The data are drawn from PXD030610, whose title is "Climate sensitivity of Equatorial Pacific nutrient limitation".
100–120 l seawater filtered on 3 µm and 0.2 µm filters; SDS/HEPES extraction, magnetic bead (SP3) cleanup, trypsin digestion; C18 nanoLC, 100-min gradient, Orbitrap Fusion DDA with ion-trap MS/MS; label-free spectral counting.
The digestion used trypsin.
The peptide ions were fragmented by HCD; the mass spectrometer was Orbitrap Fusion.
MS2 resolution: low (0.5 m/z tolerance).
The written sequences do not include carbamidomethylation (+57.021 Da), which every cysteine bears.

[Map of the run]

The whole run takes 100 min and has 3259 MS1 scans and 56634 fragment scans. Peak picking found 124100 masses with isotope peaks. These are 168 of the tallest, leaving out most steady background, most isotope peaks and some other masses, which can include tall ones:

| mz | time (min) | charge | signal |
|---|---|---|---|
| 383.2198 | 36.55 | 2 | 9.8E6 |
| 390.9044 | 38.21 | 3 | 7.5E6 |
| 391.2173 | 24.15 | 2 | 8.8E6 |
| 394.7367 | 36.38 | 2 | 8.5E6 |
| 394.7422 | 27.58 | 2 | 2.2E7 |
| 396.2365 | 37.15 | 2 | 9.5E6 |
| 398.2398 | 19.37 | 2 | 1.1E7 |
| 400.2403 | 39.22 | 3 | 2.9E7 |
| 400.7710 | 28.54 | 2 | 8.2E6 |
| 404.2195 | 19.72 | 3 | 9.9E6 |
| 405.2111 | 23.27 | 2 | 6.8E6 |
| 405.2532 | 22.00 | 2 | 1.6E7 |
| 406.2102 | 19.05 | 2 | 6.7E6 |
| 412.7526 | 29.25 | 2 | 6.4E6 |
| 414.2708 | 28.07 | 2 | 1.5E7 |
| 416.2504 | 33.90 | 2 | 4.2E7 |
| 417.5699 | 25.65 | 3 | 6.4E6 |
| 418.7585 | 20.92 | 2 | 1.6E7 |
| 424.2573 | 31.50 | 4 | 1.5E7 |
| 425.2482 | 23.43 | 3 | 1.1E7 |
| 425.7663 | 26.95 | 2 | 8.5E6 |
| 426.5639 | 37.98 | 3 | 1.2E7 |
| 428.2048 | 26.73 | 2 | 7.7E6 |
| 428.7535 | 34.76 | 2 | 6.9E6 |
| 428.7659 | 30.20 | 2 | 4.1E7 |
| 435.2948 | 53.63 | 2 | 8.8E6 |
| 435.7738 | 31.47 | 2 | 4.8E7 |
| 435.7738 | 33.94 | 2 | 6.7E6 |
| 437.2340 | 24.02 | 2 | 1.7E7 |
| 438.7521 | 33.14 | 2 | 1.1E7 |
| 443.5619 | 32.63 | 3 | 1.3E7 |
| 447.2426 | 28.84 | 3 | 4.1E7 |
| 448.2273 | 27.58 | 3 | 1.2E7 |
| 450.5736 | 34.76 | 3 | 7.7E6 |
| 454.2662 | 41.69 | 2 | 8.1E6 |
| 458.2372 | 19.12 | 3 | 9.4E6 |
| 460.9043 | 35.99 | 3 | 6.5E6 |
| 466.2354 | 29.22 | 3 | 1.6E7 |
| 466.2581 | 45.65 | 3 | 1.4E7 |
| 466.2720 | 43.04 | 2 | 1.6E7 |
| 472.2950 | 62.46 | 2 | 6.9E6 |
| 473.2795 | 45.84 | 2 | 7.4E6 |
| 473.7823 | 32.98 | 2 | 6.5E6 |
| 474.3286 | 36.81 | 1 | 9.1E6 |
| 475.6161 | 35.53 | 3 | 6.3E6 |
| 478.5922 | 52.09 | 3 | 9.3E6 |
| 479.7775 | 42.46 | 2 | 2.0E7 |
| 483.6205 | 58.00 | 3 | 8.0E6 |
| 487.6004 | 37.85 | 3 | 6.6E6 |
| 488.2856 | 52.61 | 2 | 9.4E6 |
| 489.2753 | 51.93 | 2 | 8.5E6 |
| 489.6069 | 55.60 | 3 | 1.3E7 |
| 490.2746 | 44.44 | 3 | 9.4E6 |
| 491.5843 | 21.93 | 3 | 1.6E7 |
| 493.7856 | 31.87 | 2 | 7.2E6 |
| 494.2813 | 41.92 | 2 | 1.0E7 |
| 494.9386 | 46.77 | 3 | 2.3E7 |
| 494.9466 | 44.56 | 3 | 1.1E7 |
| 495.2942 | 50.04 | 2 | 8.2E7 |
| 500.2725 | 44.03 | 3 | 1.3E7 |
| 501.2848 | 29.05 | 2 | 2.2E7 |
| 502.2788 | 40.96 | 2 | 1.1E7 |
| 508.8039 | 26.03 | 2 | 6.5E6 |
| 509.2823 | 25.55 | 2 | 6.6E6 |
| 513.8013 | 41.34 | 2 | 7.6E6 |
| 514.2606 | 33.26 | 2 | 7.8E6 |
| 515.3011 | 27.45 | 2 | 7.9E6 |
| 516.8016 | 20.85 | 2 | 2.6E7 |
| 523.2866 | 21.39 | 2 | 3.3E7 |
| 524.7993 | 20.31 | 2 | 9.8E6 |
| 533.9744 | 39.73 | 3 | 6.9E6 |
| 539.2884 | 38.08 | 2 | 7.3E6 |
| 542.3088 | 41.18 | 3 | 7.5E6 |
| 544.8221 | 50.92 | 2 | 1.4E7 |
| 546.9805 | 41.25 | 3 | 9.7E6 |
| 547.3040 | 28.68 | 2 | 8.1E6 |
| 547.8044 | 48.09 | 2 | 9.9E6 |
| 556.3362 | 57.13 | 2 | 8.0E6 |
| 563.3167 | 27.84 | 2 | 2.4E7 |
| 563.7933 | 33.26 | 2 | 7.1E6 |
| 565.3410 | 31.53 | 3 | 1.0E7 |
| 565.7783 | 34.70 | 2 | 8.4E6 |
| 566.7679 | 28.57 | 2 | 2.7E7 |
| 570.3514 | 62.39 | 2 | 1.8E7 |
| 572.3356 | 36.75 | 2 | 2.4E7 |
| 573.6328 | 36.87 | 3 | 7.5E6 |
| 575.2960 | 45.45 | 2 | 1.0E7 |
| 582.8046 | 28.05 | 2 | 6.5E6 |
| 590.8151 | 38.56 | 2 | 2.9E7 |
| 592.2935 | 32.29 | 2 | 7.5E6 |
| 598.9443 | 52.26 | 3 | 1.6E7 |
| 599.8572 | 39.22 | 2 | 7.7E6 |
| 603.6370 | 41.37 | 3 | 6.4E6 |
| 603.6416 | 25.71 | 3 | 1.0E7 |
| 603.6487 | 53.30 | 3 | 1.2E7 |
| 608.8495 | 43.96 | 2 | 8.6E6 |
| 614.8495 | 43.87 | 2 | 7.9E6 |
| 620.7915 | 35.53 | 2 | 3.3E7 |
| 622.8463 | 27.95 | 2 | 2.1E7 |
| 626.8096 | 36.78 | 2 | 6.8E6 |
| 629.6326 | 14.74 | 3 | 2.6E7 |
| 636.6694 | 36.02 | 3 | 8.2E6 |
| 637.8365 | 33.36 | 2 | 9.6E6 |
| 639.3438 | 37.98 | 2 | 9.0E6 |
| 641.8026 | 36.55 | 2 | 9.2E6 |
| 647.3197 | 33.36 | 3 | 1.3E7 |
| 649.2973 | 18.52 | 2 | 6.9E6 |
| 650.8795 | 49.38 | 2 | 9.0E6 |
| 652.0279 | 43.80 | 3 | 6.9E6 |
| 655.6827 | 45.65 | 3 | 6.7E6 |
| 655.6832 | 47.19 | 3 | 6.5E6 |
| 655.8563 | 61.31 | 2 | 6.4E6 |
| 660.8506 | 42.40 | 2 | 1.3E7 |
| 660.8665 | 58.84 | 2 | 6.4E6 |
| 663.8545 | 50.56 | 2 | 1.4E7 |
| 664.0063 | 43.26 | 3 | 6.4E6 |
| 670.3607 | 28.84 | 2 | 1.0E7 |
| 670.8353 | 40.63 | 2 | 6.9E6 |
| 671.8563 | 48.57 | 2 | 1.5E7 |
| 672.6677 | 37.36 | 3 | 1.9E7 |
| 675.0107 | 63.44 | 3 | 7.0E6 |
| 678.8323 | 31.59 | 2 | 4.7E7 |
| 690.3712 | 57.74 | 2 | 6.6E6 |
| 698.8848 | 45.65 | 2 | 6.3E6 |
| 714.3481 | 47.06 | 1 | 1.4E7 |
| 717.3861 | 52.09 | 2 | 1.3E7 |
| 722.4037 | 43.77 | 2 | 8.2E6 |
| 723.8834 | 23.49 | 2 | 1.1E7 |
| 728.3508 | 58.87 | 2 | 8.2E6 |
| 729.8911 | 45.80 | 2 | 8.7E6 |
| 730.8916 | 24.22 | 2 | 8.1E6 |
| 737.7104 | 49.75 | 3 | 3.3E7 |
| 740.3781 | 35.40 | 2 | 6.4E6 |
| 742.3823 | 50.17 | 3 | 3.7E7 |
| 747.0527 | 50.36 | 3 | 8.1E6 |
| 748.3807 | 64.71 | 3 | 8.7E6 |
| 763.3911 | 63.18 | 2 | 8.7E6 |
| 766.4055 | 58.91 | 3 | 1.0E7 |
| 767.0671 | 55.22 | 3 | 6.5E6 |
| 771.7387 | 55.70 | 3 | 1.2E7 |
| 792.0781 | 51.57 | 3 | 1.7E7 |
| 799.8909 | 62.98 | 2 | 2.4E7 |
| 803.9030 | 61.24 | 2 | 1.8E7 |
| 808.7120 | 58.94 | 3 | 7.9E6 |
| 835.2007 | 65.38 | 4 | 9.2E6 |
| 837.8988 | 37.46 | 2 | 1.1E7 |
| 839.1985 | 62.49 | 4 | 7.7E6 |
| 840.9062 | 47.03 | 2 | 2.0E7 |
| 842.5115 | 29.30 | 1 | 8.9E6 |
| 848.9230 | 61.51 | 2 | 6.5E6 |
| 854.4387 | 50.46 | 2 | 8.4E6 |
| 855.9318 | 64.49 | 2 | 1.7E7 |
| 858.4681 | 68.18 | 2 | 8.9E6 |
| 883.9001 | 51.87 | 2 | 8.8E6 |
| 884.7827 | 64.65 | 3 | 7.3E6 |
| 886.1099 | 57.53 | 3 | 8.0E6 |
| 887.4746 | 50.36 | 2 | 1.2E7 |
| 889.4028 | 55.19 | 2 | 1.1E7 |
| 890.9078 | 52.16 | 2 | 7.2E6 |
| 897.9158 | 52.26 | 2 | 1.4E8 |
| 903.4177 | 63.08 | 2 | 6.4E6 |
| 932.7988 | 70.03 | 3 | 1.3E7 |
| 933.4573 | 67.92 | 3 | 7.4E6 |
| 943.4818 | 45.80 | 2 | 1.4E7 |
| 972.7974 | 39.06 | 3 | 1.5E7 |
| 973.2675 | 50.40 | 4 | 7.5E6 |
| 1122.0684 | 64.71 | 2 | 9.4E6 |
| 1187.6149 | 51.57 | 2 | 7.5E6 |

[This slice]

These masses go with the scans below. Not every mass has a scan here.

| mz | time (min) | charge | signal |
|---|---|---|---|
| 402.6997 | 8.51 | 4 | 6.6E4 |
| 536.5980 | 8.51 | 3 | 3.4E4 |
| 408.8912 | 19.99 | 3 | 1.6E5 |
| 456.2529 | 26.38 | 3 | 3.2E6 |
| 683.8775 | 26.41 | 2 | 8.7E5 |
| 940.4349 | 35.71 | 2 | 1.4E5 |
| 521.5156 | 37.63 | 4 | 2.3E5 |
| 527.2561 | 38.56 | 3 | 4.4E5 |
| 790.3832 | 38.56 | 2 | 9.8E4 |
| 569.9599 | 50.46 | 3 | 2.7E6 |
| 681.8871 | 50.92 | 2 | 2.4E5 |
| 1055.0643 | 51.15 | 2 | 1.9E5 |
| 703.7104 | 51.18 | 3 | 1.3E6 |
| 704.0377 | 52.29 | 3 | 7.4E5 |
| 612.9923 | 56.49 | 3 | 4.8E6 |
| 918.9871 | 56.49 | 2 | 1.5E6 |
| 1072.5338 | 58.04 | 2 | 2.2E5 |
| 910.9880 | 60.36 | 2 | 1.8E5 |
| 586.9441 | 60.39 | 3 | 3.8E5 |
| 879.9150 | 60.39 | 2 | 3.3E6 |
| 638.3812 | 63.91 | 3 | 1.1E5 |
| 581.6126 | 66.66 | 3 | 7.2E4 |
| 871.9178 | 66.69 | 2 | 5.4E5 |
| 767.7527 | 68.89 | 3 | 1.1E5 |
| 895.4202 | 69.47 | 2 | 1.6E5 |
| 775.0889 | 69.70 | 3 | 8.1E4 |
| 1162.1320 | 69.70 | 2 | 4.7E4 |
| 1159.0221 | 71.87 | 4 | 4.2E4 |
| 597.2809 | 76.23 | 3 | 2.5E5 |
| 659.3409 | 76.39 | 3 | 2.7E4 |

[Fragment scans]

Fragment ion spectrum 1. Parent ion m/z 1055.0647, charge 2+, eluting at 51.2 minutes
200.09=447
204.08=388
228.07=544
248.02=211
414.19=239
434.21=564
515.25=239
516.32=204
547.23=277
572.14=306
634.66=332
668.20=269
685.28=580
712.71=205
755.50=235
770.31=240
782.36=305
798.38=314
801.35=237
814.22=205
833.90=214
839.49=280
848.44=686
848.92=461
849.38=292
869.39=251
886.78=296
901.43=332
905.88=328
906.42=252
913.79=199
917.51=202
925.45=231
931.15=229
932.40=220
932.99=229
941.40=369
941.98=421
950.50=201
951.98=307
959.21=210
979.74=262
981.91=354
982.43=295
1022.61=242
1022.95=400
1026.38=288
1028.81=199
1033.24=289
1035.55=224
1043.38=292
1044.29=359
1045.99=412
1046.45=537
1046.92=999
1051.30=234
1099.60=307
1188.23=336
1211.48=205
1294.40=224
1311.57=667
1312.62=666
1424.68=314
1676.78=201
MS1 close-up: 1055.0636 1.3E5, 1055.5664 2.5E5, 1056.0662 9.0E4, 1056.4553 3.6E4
Peptide call: NIADTGILPDRGPNQIWTK
How sure: almost certain, 99%
Competing matches: nothing close
Labelled peaks:
248.02 y2
434.21 y3
547.23 y4
1099.60 y9
1311.57 y11
1424.68 y12
848.44 y15++
905.88 y16++
941.98 y17++
228.07 b2
414.19 b4
515.25 b5
572.14 b6
685.28 b7
798.38 b8
981.91 b18++
869.39 y7-NH3
925.45 y8-H2O
839.49 y15-H2O++
932.40 y17-H2O++
668.20 b7-NH3
200.09 a2
770.31 a8
1046.45 precursor-H2O++
1312.62 y11 13C

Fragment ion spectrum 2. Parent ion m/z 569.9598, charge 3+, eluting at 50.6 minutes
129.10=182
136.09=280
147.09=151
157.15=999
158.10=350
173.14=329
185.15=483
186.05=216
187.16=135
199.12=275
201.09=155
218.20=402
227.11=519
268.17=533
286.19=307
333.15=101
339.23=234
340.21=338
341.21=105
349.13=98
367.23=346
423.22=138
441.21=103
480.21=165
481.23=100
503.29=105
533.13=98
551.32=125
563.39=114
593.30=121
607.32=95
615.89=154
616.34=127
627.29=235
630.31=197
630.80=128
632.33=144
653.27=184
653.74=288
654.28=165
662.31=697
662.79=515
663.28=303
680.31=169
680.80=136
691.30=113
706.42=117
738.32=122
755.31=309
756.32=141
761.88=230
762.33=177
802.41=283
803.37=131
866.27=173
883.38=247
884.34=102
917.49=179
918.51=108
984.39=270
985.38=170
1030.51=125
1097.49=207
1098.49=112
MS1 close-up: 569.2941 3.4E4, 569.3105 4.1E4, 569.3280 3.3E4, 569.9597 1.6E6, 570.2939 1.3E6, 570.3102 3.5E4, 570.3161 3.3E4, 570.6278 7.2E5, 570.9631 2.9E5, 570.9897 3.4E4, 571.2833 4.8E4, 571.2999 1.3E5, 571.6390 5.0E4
Peptide call: none found

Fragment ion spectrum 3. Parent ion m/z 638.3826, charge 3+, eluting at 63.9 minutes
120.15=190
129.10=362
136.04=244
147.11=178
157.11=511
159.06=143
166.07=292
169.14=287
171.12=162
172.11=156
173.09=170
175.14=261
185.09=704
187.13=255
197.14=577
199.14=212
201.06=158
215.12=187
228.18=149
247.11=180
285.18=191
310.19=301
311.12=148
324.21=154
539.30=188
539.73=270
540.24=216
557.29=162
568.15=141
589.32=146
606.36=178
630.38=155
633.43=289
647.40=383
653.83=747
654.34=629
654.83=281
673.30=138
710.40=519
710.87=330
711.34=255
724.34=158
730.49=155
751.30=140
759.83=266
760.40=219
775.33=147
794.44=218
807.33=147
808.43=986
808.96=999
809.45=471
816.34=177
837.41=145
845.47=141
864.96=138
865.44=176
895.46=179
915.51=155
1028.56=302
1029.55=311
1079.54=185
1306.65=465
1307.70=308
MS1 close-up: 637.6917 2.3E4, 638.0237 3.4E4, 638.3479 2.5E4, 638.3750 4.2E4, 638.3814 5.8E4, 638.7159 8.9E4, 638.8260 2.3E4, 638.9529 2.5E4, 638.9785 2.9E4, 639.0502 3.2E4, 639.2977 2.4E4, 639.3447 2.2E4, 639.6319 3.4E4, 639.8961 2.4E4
Peptide call: AIIPVLPGKETFPYVLR
How sure: almost certain, 99%
Competing matches: nothing close
Labelled peaks:
175.14 y1
647.40 y5
324.21 y5++
794.44 y6
895.46 y7
1306.65 y11
653.83 y11++
710.40 y12++
759.83 y13++
808.96 y14++
865.44 y15++
185.09 b2
630.38 y5-NH3
589.32 b6-H2O
157.11 a2 or y1-H2O
120.15 immonium F
136.04 immonium Y
1307.70 y11 13C

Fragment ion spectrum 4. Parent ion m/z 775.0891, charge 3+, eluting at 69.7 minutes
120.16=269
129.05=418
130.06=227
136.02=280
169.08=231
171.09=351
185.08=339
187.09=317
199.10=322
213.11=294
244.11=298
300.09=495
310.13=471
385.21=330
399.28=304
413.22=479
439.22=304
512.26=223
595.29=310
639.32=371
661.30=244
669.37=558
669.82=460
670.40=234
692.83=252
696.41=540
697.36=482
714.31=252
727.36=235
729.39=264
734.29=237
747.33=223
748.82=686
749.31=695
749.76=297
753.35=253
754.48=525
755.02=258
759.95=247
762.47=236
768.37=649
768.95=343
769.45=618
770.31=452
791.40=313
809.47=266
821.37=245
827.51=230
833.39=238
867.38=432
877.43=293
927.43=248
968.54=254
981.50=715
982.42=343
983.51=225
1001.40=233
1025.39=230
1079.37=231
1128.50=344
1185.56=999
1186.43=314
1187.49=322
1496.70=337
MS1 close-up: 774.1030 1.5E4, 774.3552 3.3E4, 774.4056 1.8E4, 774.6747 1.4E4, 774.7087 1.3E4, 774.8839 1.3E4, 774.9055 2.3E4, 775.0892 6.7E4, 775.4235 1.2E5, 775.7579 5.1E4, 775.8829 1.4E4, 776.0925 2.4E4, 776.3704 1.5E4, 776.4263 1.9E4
Peptide call: LGEIVTTIPTIGFNVETVEYK
How sure: almost certain, 99%
Competing matches: nothing close
Labelled peaks:
310.13 y2
439.22 y3
639.32 y5
768.37 y6
867.38 y7
981.50 y8
1128.50 y9
1185.56 y10
1496.70 y13
749.31 y13++
171.09 b2
300.09 b3
413.22 b4
512.26 b5
714.31 b7
827.51 b8
729.39 b14++
129.05 y1-H2O
595.29 b6-H2O
696.41 b7-H2O
809.47 b8-H2O
120.16 immonium F
136.02 immonium Y
982.42 y8 13C
1186.43 y10 13C

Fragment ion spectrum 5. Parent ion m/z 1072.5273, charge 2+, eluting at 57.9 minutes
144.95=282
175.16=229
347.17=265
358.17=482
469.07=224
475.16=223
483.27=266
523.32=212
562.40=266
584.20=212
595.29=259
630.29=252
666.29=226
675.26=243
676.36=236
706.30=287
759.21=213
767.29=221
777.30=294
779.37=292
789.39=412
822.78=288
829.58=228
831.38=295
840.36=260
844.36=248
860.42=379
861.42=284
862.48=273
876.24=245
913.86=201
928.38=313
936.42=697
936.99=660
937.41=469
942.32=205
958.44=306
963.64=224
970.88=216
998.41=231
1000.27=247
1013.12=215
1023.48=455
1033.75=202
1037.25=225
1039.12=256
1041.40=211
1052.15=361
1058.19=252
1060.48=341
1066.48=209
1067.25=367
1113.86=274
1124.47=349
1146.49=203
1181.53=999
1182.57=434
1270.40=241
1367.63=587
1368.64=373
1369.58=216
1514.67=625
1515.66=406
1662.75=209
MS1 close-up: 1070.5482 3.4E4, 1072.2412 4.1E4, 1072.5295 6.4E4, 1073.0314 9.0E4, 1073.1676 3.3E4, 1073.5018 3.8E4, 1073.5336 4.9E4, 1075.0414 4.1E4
Peptide call: SGQPLFFGESAYANLSQTAR
How sure: almost certain, 99%
Competing matches: nothing close
Labelled peaks:
175.16 y1
347.17 y3
475.16 y4
562.40 y5
675.26 y6
789.39 y7
860.42 y8
1023.48 y9
1181.53 y11
1367.63 y13
1514.67 y14
831.38 y15++
936.42 y17++
144.95 b2
483.27 b5
630.29 b6
777.30 b7
759.21 b7-H2O
1182.57 y11 13C
1368.64 y13 13C
1515.66 y14 13C

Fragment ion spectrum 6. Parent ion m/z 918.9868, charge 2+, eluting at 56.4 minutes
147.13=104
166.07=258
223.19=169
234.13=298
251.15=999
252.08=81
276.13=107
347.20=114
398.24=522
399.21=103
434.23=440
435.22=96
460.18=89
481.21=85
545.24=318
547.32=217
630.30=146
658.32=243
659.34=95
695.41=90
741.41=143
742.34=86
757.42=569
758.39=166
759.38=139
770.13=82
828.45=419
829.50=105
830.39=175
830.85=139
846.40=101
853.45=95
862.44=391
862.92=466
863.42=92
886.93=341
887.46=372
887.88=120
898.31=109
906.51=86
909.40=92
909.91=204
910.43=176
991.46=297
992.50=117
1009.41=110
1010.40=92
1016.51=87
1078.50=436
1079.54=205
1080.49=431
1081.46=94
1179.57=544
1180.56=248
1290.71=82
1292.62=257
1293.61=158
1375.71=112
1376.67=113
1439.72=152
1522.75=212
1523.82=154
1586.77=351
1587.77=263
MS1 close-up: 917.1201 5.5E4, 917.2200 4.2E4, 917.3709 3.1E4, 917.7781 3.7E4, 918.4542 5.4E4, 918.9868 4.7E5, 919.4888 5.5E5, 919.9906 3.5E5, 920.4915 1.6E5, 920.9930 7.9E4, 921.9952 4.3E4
Peptide call: unassigned

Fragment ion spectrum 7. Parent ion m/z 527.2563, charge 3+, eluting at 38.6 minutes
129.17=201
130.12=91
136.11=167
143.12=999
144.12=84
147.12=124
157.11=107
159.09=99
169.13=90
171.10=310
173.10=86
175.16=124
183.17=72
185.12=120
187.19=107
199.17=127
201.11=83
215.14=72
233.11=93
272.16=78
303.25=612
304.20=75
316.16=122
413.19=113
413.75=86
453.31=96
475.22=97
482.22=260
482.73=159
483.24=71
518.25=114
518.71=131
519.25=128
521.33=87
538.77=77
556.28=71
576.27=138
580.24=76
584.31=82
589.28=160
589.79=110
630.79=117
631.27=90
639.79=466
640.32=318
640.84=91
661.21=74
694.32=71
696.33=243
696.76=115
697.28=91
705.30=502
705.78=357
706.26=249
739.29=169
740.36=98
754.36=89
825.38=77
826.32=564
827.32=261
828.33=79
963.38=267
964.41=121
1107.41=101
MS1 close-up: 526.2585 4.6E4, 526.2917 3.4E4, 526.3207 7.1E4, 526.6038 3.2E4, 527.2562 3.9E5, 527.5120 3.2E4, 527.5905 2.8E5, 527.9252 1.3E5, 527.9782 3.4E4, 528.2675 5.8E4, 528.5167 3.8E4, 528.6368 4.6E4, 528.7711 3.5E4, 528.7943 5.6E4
Peptide call: GLMTTIHSYTGDQR
How sure: almost certain, 99%
Competing matches: nothing close
Labelled peaks:
175.16 y1
303.25 y2
475.22 y4
576.27 y5
739.29 y6
826.32 y7
413.75 y7++
963.38 y8
482.22 y8++
538.77 y9++
705.30 y12++
171.10 b2
754.36 b7
157.11 y1-H2O
580.24 y10-H2O++
696.33 y12-H2O++
694.32 b13-H2O++
143.12 a2
589.28 y10++ or a6
639.79 y11++ or b12++
521.33 precursor-H2O+++
136.11 immonium Y
740.36 y6 13C
827.32 y7 13C
964.41 y8 13C

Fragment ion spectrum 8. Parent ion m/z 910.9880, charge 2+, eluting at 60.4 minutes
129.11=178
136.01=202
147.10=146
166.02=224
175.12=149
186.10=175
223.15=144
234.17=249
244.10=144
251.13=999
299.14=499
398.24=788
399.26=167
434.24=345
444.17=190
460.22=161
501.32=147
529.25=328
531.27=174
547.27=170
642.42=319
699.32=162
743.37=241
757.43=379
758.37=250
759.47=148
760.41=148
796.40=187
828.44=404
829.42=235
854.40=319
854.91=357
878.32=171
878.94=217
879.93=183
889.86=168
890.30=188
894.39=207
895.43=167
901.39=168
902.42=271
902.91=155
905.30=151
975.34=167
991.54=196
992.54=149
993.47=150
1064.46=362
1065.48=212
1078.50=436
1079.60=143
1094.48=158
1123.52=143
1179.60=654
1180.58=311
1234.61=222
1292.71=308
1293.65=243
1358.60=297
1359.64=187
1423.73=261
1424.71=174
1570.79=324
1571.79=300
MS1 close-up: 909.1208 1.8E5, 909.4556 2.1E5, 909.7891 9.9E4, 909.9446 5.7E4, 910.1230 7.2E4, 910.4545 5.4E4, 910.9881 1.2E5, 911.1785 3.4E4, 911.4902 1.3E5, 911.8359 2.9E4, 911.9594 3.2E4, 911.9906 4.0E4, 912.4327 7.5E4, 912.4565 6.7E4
Peptide call: unknown

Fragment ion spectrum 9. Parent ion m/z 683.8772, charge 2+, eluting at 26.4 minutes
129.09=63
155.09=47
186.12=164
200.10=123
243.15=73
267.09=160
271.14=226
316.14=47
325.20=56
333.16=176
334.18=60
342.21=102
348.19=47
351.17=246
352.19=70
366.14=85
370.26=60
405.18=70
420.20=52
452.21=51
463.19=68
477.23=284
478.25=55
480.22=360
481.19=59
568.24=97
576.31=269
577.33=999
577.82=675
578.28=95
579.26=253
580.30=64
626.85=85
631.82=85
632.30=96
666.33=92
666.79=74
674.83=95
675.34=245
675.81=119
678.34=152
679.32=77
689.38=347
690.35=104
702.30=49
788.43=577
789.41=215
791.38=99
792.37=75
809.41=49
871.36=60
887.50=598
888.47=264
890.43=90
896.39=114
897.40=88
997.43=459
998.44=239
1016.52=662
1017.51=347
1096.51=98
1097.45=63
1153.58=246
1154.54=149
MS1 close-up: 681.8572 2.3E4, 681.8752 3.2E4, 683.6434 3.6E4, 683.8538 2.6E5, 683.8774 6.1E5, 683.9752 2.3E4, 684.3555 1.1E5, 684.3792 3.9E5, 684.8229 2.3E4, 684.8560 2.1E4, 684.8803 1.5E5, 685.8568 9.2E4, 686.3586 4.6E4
Peptide call: GGVHEVVLVGGSTR
How sure: almost certain, 99%
Competing matches: nothing close
Labelled peaks:
420.20 y4
477.23 y5
576.31 y6
689.38 y7
788.43 y8
887.50 y9
1016.52 y10
1153.58 y11
577.33 y11++
626.85 y12++
351.17 b4
480.22 b5
579.26 b6
678.34 b7
791.38 b8
890.43 b9
333.16 b4-H2O
463.19 b5-NH3
186.12 a3
452.21 a5
674.83 precursor-H2O++
352.19 b4 13C
478.25 y5 13C
481.19 b5 13C
580.30 b6 13C
679.32 b7 13C
690.35 y7 13C
789.41 y8 13C
888.47 y9 13C
1017.51 y10 13C
1154.54 y11 13C

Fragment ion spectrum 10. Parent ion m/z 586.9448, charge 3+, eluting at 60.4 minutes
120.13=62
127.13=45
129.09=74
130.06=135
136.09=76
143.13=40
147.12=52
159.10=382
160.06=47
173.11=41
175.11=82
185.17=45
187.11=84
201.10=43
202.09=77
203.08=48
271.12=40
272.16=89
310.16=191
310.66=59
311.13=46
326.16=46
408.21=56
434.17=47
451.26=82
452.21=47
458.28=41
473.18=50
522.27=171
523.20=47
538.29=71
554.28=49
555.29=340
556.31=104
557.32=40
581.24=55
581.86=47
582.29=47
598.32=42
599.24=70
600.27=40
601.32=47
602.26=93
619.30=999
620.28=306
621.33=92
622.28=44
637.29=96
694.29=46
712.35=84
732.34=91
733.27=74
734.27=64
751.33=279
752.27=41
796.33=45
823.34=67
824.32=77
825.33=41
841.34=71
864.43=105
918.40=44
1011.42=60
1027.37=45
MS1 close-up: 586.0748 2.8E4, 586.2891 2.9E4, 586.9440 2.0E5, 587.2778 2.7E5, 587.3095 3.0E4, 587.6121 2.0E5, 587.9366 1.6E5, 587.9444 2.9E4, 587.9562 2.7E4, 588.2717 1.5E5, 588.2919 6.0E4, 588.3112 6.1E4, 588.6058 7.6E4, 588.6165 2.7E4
Peptide call: NSSYFIEWIPNNM[Oxidation]K
How sure: almost certain, 99%
Competing matches: nothing close
Labelled peaks:
147.12 y1
408.21 y3
522.27 y4
619.30 y5
310.16 y5++
732.34 y6
918.40 y7
202.09 b2
599.24 b5
712.35 b6
841.34 b7
1027.37 b8
129.09 y1-H2O
130.06 y1-NH3
601.32 y5-H2O
602.26 y5-NH3
271.12 b3-H2O
272.16 b3-NH3
434.17 b4-H2O
694.29 b6-H2O
824.32 b7-NH3
120.13 immonium F
136.09 immonium Y
159.10 immonium W
523.20 y4 13C
620.28 y5 13C
825.33 b7-NH3 13C

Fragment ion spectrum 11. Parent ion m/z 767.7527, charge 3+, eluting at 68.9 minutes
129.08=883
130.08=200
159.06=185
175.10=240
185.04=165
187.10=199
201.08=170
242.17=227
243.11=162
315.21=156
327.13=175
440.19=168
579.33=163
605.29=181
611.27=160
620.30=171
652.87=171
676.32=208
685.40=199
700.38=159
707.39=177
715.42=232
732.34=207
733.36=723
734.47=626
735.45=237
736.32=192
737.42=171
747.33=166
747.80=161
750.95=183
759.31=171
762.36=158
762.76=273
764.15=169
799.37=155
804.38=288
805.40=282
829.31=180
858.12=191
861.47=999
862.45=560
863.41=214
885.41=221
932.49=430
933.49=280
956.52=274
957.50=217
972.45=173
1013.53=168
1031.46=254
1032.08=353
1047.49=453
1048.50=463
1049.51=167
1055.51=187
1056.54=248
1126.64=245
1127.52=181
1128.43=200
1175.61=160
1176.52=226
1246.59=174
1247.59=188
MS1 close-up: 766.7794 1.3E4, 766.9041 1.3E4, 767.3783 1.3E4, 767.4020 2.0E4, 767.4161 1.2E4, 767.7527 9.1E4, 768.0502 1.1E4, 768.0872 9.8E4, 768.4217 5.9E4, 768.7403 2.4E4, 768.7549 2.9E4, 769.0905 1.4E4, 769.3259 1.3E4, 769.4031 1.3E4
Peptide call: IKPGGDIFQVAQDAGAGGLAFIR
How sure: almost certain, 99%
Competing matches: nothing close
Labelled peaks:
175.10 y1
733.36 y7
861.47 y9
932.49 y10
1047.49 y11
1175.61 y12
1246.59 y13
242.17 b2
956.52 b9
1126.64 b11
685.40 b13++
715.42 y7-H2O
676.32 y6 or b13-H2O++
804.38 y8 or b17-H2O++
862.45 y9 13C
933.49 y10 13C
1127.52 b11 13C

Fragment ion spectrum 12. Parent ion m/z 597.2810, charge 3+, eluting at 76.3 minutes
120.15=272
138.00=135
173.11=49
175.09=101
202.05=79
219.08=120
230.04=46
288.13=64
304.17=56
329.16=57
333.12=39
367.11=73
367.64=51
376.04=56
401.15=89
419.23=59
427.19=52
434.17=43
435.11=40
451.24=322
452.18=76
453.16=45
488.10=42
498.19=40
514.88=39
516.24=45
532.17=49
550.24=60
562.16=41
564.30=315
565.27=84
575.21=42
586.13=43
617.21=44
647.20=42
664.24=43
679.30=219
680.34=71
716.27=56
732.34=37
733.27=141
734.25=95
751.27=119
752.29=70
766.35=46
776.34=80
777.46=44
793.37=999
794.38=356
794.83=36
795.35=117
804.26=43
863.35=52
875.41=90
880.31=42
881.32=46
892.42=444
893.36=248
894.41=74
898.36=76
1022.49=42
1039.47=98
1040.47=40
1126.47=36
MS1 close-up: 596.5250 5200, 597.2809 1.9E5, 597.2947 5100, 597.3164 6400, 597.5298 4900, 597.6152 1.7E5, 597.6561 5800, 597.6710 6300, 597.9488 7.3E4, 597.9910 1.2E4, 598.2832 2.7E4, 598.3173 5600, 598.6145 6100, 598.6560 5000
Peptide call: unassigned

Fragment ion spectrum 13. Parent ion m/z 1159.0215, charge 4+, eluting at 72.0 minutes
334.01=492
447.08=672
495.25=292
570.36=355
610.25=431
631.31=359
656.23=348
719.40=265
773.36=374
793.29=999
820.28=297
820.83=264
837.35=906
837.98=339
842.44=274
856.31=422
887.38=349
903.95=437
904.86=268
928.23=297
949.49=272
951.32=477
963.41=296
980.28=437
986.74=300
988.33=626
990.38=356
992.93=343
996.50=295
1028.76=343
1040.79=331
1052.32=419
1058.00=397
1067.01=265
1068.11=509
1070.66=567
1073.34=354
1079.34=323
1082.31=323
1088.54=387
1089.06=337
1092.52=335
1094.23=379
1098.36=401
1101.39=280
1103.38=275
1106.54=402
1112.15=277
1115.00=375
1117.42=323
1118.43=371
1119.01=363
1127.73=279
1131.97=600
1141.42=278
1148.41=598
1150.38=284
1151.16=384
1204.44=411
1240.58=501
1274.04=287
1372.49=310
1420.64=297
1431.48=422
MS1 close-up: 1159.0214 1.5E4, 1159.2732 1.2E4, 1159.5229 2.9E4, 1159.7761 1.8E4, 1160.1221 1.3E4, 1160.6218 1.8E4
Peptide call: DAFLYYPIQYEAQECSNNIFYTGATPN[Deamidated]QQSEPATDFM[Oxidation]YK at M+1
How sure: less likely, 35%
Competing matches: DAFLYYPIQYEAQECSNNIFYTGATPNQQSEPATDFM[Oxidation]YK at M+2 - less likely, 30%; DAFLYYPIQYEAQECSNNIFYTGATPNQ[Deamidated]QSEPATDFM[Oxidation]YK at M+1 - less likely, 10%
Deamidation and a 13C precursor both add about 1 Da.
Labelled peaks, assuming the first:
719.40 y5
820.28 y6
988.33 y8
1117.42 y9
1204.44 y10
951.32 y17++
334.01 b3
447.08 b4
610.25 b5
773.36 b6

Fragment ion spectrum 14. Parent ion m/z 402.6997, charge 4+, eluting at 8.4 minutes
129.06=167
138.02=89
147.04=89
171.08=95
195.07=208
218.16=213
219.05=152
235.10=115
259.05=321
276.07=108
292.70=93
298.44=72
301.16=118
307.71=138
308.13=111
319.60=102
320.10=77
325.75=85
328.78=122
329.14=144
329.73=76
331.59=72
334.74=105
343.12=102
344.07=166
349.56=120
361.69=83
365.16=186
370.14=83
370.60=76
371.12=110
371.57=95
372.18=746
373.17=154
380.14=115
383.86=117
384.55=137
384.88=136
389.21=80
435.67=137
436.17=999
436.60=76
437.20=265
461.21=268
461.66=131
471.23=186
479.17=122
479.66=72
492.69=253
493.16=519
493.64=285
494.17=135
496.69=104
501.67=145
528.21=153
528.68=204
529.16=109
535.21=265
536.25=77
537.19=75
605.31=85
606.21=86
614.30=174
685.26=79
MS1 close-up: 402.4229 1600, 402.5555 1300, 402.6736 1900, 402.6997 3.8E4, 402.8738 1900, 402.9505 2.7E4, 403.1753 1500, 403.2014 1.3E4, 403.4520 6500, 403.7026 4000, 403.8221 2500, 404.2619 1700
Peptide call: QM[Oxidation]IPHHQNAVSMAK
How sure: highly likely, 95%
Competing matches: nothing close
Labelled peaks:
147.04 y1
218.16 y2
436.17 y4
535.21 y5
606.21 y6
493.16 y9++
276.07 b2
389.21 b3
501.67 b8++
129.06 y1-H2O
259.05 b2-NH3
371.12 b3-H2O
372.18 b3-NH3
373.17 b3-NH3 13C
536.25 y5 13C

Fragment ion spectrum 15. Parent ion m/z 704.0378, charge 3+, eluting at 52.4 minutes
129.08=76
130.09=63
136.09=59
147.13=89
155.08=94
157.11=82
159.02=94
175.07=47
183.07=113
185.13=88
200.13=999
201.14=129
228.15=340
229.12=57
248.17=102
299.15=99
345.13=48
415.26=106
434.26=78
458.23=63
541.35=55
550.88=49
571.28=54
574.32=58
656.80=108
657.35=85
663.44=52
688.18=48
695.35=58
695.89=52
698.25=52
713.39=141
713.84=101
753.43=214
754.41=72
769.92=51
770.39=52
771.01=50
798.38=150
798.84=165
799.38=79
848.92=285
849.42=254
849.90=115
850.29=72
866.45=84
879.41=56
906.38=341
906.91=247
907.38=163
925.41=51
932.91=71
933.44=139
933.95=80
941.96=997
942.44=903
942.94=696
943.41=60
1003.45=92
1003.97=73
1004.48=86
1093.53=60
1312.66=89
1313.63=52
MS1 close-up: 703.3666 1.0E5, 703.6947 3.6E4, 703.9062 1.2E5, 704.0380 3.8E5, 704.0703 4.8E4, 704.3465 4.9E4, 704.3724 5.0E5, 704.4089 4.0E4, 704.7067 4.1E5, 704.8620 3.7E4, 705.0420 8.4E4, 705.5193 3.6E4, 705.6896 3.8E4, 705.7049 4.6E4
Against scan 1, this peptide measures about 0.98 Da heavier. The peaks in common include that scan's b2, y2, y3, y15++, y16++ and y17++.
Peptide call: NIADTGILPDRGPN[Deamidated]QIWTK
How sure: more likely than not, 70%
Competing matches: NIADTGILPDRGPNQ[Deamidated]IWTK - less likely, 20%
The fragments leave the site open.
Labelled peaks, assuming the first:
147.13 y1
248.17 y2
434.26 y3
550.88 y9++
1312.66 y11
656.80 y11++
713.39 y12++
769.92 y13++
798.84 y14++
848.92 y15++
906.38 y16++
941.96 y17++
228.15 b2
299.15 b3
129.08 y1-H2O
200.13 a2
933.44 y17-NH3++ or y17-H2O++
698.25 precursor-H2O+++
159.02 immonium W
1313.63 y11 13C

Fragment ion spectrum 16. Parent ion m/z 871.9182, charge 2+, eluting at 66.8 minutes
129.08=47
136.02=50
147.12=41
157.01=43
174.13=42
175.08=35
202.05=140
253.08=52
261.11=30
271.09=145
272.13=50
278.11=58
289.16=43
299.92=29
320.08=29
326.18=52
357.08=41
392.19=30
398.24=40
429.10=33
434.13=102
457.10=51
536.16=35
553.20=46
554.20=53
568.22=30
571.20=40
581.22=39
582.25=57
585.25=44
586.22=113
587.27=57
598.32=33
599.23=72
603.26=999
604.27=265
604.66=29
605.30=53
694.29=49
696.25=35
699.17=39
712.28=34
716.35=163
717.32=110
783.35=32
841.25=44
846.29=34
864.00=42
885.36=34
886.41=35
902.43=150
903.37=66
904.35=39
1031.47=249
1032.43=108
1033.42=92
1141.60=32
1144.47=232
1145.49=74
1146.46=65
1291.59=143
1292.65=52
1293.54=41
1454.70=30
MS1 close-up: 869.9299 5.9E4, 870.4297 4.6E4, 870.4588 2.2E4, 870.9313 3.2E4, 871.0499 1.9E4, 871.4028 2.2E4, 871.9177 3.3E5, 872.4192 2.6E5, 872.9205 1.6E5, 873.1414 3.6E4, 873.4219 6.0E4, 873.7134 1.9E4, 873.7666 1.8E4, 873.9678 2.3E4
Against scan 10, the neutral mass is about 15.99 Da lighter. Recurring here: that scan's b2, b5, b6, b7 and y1. Moved by the same mass: scan 10's y3 to 392.19, y5 to 603.26, y6 to 716.35, y7 to 902.43.
Peptide call: NSSYFIEWIPNNMK
How sure: almost certain, 99%
Competing matches: nothing close
Labelled peaks:
147.12 y1
278.11 y2
392.19 y3
603.26 y5
716.35 y6
902.43 y7
1031.47 y8
1144.47 y9
1291.59 y10
1454.70 y11
202.05 b2
289.16 b3
599.23 b5
712.28 b6
841.25 b7
129.08 y1-H2O
585.25 y5-H2O
586.22 y5-NH3
885.36 y7-NH3
271.09 b3-H2O
434.13 b4-H2O
581.22 b5-H2O
582.25 b5-NH3
694.29 b6-H2O
174.13 a2
571.20 a5
136.02 immonium Y
587.27 y5-NH3 13C
604.27 y5 13C
903.37 y7 13C
1032.43 y8 13C
1145.49 y9 13C
1292.65 y10 13C

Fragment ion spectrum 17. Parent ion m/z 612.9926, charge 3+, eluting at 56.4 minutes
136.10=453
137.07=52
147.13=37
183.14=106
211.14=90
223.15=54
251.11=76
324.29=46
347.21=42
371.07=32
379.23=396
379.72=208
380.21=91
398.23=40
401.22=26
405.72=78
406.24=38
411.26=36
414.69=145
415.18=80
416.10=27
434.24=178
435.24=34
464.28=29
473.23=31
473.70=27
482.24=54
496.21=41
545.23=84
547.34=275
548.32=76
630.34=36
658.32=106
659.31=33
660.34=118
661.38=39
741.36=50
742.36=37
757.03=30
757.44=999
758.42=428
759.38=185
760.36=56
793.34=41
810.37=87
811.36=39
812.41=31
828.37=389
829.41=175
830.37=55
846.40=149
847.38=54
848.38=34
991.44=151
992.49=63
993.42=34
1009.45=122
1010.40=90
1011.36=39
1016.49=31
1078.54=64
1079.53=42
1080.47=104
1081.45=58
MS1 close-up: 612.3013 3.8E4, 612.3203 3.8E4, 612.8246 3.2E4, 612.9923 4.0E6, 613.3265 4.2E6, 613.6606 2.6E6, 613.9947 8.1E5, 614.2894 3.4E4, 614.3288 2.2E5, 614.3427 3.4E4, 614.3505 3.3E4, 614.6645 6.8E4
Peptide call: unidentified

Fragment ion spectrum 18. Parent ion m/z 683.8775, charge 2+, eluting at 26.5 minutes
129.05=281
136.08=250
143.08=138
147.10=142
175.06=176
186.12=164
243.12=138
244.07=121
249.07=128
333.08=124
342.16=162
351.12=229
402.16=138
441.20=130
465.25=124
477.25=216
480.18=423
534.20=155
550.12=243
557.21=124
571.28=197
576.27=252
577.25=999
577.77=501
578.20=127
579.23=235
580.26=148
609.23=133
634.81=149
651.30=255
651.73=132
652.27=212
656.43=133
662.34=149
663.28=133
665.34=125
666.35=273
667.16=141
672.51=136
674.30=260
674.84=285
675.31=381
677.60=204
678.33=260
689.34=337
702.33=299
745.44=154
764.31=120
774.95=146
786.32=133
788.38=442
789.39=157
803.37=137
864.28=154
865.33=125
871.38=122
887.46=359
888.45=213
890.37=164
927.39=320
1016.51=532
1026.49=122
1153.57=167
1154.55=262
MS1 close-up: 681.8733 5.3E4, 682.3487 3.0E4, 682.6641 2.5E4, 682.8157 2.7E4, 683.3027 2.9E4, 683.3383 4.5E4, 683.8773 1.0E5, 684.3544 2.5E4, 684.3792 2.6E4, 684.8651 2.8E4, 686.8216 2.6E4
The same precursor as scan 9 and at about the same time. The peaks in common include that scan's y5, y6, y7, y8, y9, y10, y11 and y11++.
Peptide call: GGVHEVVLVGGSTR
How sure: almost certain, 99%
Competing matches: nothing close
Labelled peaks:
175.06 y1
477.25 y5
576.27 y6
689.34 y7
788.38 y8
887.46 y9
1016.51 y10
1153.57 y11
577.25 y11++
351.12 b4
480.18 b5
579.23 b6
678.33 b7
890.37 b9
402.16 y4-H2O
333.08 b4-H2O
186.12 a3
675.31 precursor-H2O++
789.39 y8 13C
888.45 y9 13C

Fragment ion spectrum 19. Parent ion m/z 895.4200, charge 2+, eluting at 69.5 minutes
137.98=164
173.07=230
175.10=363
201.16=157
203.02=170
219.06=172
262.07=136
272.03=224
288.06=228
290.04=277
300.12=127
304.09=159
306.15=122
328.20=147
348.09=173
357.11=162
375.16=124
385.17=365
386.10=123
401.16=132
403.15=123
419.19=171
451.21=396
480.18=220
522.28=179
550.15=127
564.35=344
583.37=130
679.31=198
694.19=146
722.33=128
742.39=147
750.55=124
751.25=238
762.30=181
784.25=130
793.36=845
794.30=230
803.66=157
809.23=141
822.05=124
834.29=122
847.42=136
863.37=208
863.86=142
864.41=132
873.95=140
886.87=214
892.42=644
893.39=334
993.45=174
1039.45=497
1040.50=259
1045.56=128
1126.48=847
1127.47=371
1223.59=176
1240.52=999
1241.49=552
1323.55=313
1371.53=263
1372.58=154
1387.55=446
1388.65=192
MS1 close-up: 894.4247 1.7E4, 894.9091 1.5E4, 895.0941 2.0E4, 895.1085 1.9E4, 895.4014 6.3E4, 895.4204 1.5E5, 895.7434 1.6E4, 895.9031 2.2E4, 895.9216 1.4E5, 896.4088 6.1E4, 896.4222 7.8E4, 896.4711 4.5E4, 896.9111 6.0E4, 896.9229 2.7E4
Peptide call: unknown

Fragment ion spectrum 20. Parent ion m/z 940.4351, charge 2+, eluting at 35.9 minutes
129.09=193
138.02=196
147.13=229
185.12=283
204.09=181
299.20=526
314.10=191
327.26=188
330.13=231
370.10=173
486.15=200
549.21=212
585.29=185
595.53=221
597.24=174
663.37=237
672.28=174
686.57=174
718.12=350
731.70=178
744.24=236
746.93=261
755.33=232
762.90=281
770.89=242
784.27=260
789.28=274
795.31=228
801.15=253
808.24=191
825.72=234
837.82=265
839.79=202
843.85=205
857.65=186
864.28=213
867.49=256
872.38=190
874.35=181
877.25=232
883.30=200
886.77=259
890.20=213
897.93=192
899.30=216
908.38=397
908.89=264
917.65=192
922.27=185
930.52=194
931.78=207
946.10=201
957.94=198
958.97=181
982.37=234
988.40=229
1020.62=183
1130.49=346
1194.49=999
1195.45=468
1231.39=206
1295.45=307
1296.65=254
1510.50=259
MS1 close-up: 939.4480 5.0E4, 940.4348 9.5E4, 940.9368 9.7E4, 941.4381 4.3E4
Peptide call: AINAGSATPDYM[Oxidation]AYQYK
How sure: almost certain, 99%
Competing matches: nothing close
Labelled peaks:
147.13 y1
672.28 y5
982.37 y7
549.21 y8++
1194.49 y9
1295.45 y10
1510.50 y13
185.12 b2
299.20 b3
370.10 b4
585.29 b7
129.09 y1-H2O
486.15 a6
755.33 a9
1195.45 y9 13C
1296.65 y10 13C

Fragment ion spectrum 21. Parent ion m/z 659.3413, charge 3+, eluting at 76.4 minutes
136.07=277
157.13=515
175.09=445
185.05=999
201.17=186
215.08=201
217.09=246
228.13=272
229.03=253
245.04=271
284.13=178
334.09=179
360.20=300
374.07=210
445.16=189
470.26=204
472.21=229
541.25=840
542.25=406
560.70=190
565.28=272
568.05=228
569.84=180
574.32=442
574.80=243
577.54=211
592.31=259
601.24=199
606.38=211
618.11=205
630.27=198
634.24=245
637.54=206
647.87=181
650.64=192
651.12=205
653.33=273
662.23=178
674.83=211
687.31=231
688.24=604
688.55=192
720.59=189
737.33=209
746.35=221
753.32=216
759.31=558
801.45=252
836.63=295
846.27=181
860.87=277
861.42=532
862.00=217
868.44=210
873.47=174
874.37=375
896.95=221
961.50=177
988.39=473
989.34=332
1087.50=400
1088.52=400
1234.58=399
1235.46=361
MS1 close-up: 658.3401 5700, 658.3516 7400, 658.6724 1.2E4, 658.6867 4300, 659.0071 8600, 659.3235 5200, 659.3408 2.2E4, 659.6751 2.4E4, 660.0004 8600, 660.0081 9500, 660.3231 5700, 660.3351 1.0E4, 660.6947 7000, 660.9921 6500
Peptide call: none found

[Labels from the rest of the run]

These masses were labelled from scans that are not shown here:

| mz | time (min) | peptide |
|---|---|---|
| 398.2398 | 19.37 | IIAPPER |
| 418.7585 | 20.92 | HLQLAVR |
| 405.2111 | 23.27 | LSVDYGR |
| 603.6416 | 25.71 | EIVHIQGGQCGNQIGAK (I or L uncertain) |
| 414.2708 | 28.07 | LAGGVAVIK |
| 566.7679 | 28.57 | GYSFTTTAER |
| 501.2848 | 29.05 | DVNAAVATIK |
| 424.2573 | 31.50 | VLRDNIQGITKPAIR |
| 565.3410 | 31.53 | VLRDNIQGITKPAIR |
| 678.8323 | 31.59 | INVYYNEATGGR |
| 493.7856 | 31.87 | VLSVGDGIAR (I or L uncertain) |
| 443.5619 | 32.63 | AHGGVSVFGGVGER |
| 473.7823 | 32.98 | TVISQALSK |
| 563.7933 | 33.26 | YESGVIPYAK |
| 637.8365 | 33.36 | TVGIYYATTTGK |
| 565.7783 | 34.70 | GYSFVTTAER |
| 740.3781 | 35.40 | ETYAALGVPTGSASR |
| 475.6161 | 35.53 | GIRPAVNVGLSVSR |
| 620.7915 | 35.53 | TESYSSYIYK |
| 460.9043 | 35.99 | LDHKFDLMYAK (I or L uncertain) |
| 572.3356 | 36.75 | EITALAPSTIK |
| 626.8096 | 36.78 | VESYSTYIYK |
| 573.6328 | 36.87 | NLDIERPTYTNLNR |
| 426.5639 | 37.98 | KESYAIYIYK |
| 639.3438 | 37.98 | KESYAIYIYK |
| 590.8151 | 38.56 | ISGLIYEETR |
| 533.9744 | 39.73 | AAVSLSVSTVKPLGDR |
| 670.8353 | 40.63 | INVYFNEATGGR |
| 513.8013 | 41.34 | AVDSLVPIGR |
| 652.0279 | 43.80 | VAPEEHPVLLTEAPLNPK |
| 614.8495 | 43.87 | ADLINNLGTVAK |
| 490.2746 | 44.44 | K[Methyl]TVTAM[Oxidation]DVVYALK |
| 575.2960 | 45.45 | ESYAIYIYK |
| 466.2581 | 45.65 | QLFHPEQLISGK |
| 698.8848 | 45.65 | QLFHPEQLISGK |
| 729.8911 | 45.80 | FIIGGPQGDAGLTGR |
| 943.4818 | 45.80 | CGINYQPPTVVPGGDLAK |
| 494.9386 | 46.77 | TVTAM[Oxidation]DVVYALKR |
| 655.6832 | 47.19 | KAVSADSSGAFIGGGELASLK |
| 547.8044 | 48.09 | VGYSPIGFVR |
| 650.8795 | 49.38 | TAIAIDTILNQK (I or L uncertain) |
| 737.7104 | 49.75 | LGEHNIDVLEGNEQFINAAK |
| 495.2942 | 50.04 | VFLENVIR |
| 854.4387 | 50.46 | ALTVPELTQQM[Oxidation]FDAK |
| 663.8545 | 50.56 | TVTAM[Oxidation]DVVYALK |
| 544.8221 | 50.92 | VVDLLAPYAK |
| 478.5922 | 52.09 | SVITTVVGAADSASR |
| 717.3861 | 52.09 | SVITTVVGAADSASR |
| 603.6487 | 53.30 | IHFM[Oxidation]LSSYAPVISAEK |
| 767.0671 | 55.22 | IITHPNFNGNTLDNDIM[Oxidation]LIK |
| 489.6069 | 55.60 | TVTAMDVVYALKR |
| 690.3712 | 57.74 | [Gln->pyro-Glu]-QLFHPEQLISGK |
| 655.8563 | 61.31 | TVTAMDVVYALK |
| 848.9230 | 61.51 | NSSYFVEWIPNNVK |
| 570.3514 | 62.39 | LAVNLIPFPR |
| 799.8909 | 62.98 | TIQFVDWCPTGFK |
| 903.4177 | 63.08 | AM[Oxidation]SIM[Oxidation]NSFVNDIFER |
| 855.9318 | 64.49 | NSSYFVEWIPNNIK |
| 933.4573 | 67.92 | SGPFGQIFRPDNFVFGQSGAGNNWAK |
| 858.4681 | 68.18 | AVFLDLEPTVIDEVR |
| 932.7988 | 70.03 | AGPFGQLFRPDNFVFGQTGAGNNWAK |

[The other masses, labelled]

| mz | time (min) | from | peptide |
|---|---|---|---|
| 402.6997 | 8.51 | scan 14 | QM[Oxidation]IPHHQNAVSMAK |
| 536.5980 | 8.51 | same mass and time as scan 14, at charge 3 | QM[Oxidation]IPHHQNAVSMAK |
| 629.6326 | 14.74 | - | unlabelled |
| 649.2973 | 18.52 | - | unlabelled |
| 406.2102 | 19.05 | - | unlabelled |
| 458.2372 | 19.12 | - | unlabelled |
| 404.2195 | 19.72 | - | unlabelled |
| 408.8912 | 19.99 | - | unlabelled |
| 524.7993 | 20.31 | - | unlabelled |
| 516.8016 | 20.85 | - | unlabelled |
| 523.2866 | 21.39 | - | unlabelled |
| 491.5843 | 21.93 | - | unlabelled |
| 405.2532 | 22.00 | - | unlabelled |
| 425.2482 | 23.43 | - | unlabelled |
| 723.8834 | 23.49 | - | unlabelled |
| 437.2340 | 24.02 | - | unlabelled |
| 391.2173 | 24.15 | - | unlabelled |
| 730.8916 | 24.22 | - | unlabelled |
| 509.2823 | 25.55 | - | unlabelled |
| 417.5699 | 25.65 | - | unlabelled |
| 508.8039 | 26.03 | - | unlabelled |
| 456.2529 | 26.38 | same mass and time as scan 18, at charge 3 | GGVHEVVLVGGSTR |
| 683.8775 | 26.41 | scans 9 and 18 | GGVHEVVLVGGSTR |
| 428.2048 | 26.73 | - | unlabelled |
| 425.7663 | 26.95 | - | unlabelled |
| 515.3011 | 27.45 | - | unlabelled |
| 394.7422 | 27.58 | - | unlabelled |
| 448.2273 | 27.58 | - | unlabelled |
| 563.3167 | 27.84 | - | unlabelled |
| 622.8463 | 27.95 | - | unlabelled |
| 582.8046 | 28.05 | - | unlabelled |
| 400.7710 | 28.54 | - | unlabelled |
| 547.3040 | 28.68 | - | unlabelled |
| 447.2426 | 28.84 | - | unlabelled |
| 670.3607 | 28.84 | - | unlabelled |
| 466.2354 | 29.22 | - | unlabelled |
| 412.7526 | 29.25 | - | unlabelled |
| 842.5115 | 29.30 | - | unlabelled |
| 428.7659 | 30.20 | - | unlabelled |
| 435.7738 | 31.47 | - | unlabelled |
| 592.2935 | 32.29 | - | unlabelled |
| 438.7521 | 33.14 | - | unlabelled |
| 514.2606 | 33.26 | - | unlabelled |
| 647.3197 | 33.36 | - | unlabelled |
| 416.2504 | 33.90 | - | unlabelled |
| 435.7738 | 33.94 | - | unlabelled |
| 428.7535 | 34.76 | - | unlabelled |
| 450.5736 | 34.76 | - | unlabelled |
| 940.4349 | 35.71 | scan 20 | AINAGSATPDYM[Oxidation]AYQYK |
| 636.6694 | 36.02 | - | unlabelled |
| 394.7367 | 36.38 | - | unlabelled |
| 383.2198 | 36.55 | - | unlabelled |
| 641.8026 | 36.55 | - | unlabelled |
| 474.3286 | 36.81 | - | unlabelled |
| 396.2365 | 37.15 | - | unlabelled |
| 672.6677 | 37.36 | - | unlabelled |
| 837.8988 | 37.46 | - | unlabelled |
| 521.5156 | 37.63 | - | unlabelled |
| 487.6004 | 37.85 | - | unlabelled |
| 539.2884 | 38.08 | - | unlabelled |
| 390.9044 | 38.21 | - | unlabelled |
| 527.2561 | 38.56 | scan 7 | GLMTTIHSYTGDQR |
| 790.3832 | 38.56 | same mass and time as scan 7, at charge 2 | GLMTTIHSYTGDQR |
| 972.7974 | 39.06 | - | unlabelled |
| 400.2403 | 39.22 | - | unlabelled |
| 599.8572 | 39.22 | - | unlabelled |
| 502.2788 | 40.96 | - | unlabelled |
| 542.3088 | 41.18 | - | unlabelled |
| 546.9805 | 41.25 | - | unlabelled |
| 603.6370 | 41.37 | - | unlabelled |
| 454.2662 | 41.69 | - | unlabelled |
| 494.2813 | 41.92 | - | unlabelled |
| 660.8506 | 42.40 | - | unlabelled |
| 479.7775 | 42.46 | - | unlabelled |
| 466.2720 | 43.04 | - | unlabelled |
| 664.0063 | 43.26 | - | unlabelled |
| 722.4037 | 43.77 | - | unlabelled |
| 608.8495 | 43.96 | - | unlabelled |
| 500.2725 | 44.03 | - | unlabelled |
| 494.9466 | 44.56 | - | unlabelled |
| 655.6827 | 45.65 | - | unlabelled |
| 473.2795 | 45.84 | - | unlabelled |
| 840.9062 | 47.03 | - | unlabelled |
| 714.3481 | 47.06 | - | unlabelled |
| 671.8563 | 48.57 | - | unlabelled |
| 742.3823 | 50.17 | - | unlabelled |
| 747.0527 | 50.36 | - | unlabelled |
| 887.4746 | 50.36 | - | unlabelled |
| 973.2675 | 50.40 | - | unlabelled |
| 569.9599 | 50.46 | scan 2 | unlabelled |
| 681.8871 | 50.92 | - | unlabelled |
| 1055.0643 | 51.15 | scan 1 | NIADTGILPDRGPNQIWTK |
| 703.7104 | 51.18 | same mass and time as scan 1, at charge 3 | NIADTGILPDRGPNQIWTK |
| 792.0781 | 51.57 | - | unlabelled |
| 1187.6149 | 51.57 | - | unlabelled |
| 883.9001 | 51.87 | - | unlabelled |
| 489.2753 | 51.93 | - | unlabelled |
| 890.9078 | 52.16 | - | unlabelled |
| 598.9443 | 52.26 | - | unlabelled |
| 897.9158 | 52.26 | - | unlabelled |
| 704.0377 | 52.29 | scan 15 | NIADTGILPDRGPN[Deamidated]QIWTK (site uncertain) |
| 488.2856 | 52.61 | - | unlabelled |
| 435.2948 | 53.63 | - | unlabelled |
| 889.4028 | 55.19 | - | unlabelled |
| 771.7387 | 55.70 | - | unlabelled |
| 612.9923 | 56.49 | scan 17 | unlabelled |
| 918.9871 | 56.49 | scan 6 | unlabelled |
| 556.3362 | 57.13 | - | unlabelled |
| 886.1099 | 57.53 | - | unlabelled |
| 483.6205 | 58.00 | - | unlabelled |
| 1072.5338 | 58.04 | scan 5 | SGQPLFFGESAYANLSQTAR |
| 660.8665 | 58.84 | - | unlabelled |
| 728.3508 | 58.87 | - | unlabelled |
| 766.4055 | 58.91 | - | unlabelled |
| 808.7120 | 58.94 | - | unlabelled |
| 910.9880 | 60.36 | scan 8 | unlabelled |
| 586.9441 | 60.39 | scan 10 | NSSYFIEWIPNNM[Oxidation]K |
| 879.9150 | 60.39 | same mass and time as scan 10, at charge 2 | NSSYFIEWIPNNM[Oxidation]K |
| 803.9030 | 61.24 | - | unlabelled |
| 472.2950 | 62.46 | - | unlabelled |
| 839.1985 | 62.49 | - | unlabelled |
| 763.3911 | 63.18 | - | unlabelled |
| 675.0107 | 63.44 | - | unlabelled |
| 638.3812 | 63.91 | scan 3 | AIIPVLPGKETFPYVLR |
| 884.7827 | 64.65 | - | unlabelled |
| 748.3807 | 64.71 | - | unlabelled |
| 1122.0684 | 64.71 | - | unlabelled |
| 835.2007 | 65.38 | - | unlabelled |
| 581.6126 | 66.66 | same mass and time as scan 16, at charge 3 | NSSYFIEWIPNNMK |
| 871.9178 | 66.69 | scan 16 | NSSYFIEWIPNNMK |
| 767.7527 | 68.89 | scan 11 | IKPGGDIFQVAQDAGAGGLAFIR |
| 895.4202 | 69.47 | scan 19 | unlabelled |
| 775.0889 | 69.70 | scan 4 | LGEIVTTIPTIGFNVETVEYK |
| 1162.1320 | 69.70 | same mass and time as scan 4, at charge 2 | LGEIVTTIPTIGFNVETVEYK |
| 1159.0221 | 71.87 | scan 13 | DAFLYYPIQYEAQECSNNIFYTGATPN[Deamidated]QQSEPATDFM[Oxidation]YK at M+1 (only a guess) |
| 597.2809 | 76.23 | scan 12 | unlabelled |
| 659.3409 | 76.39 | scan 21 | unlabelled |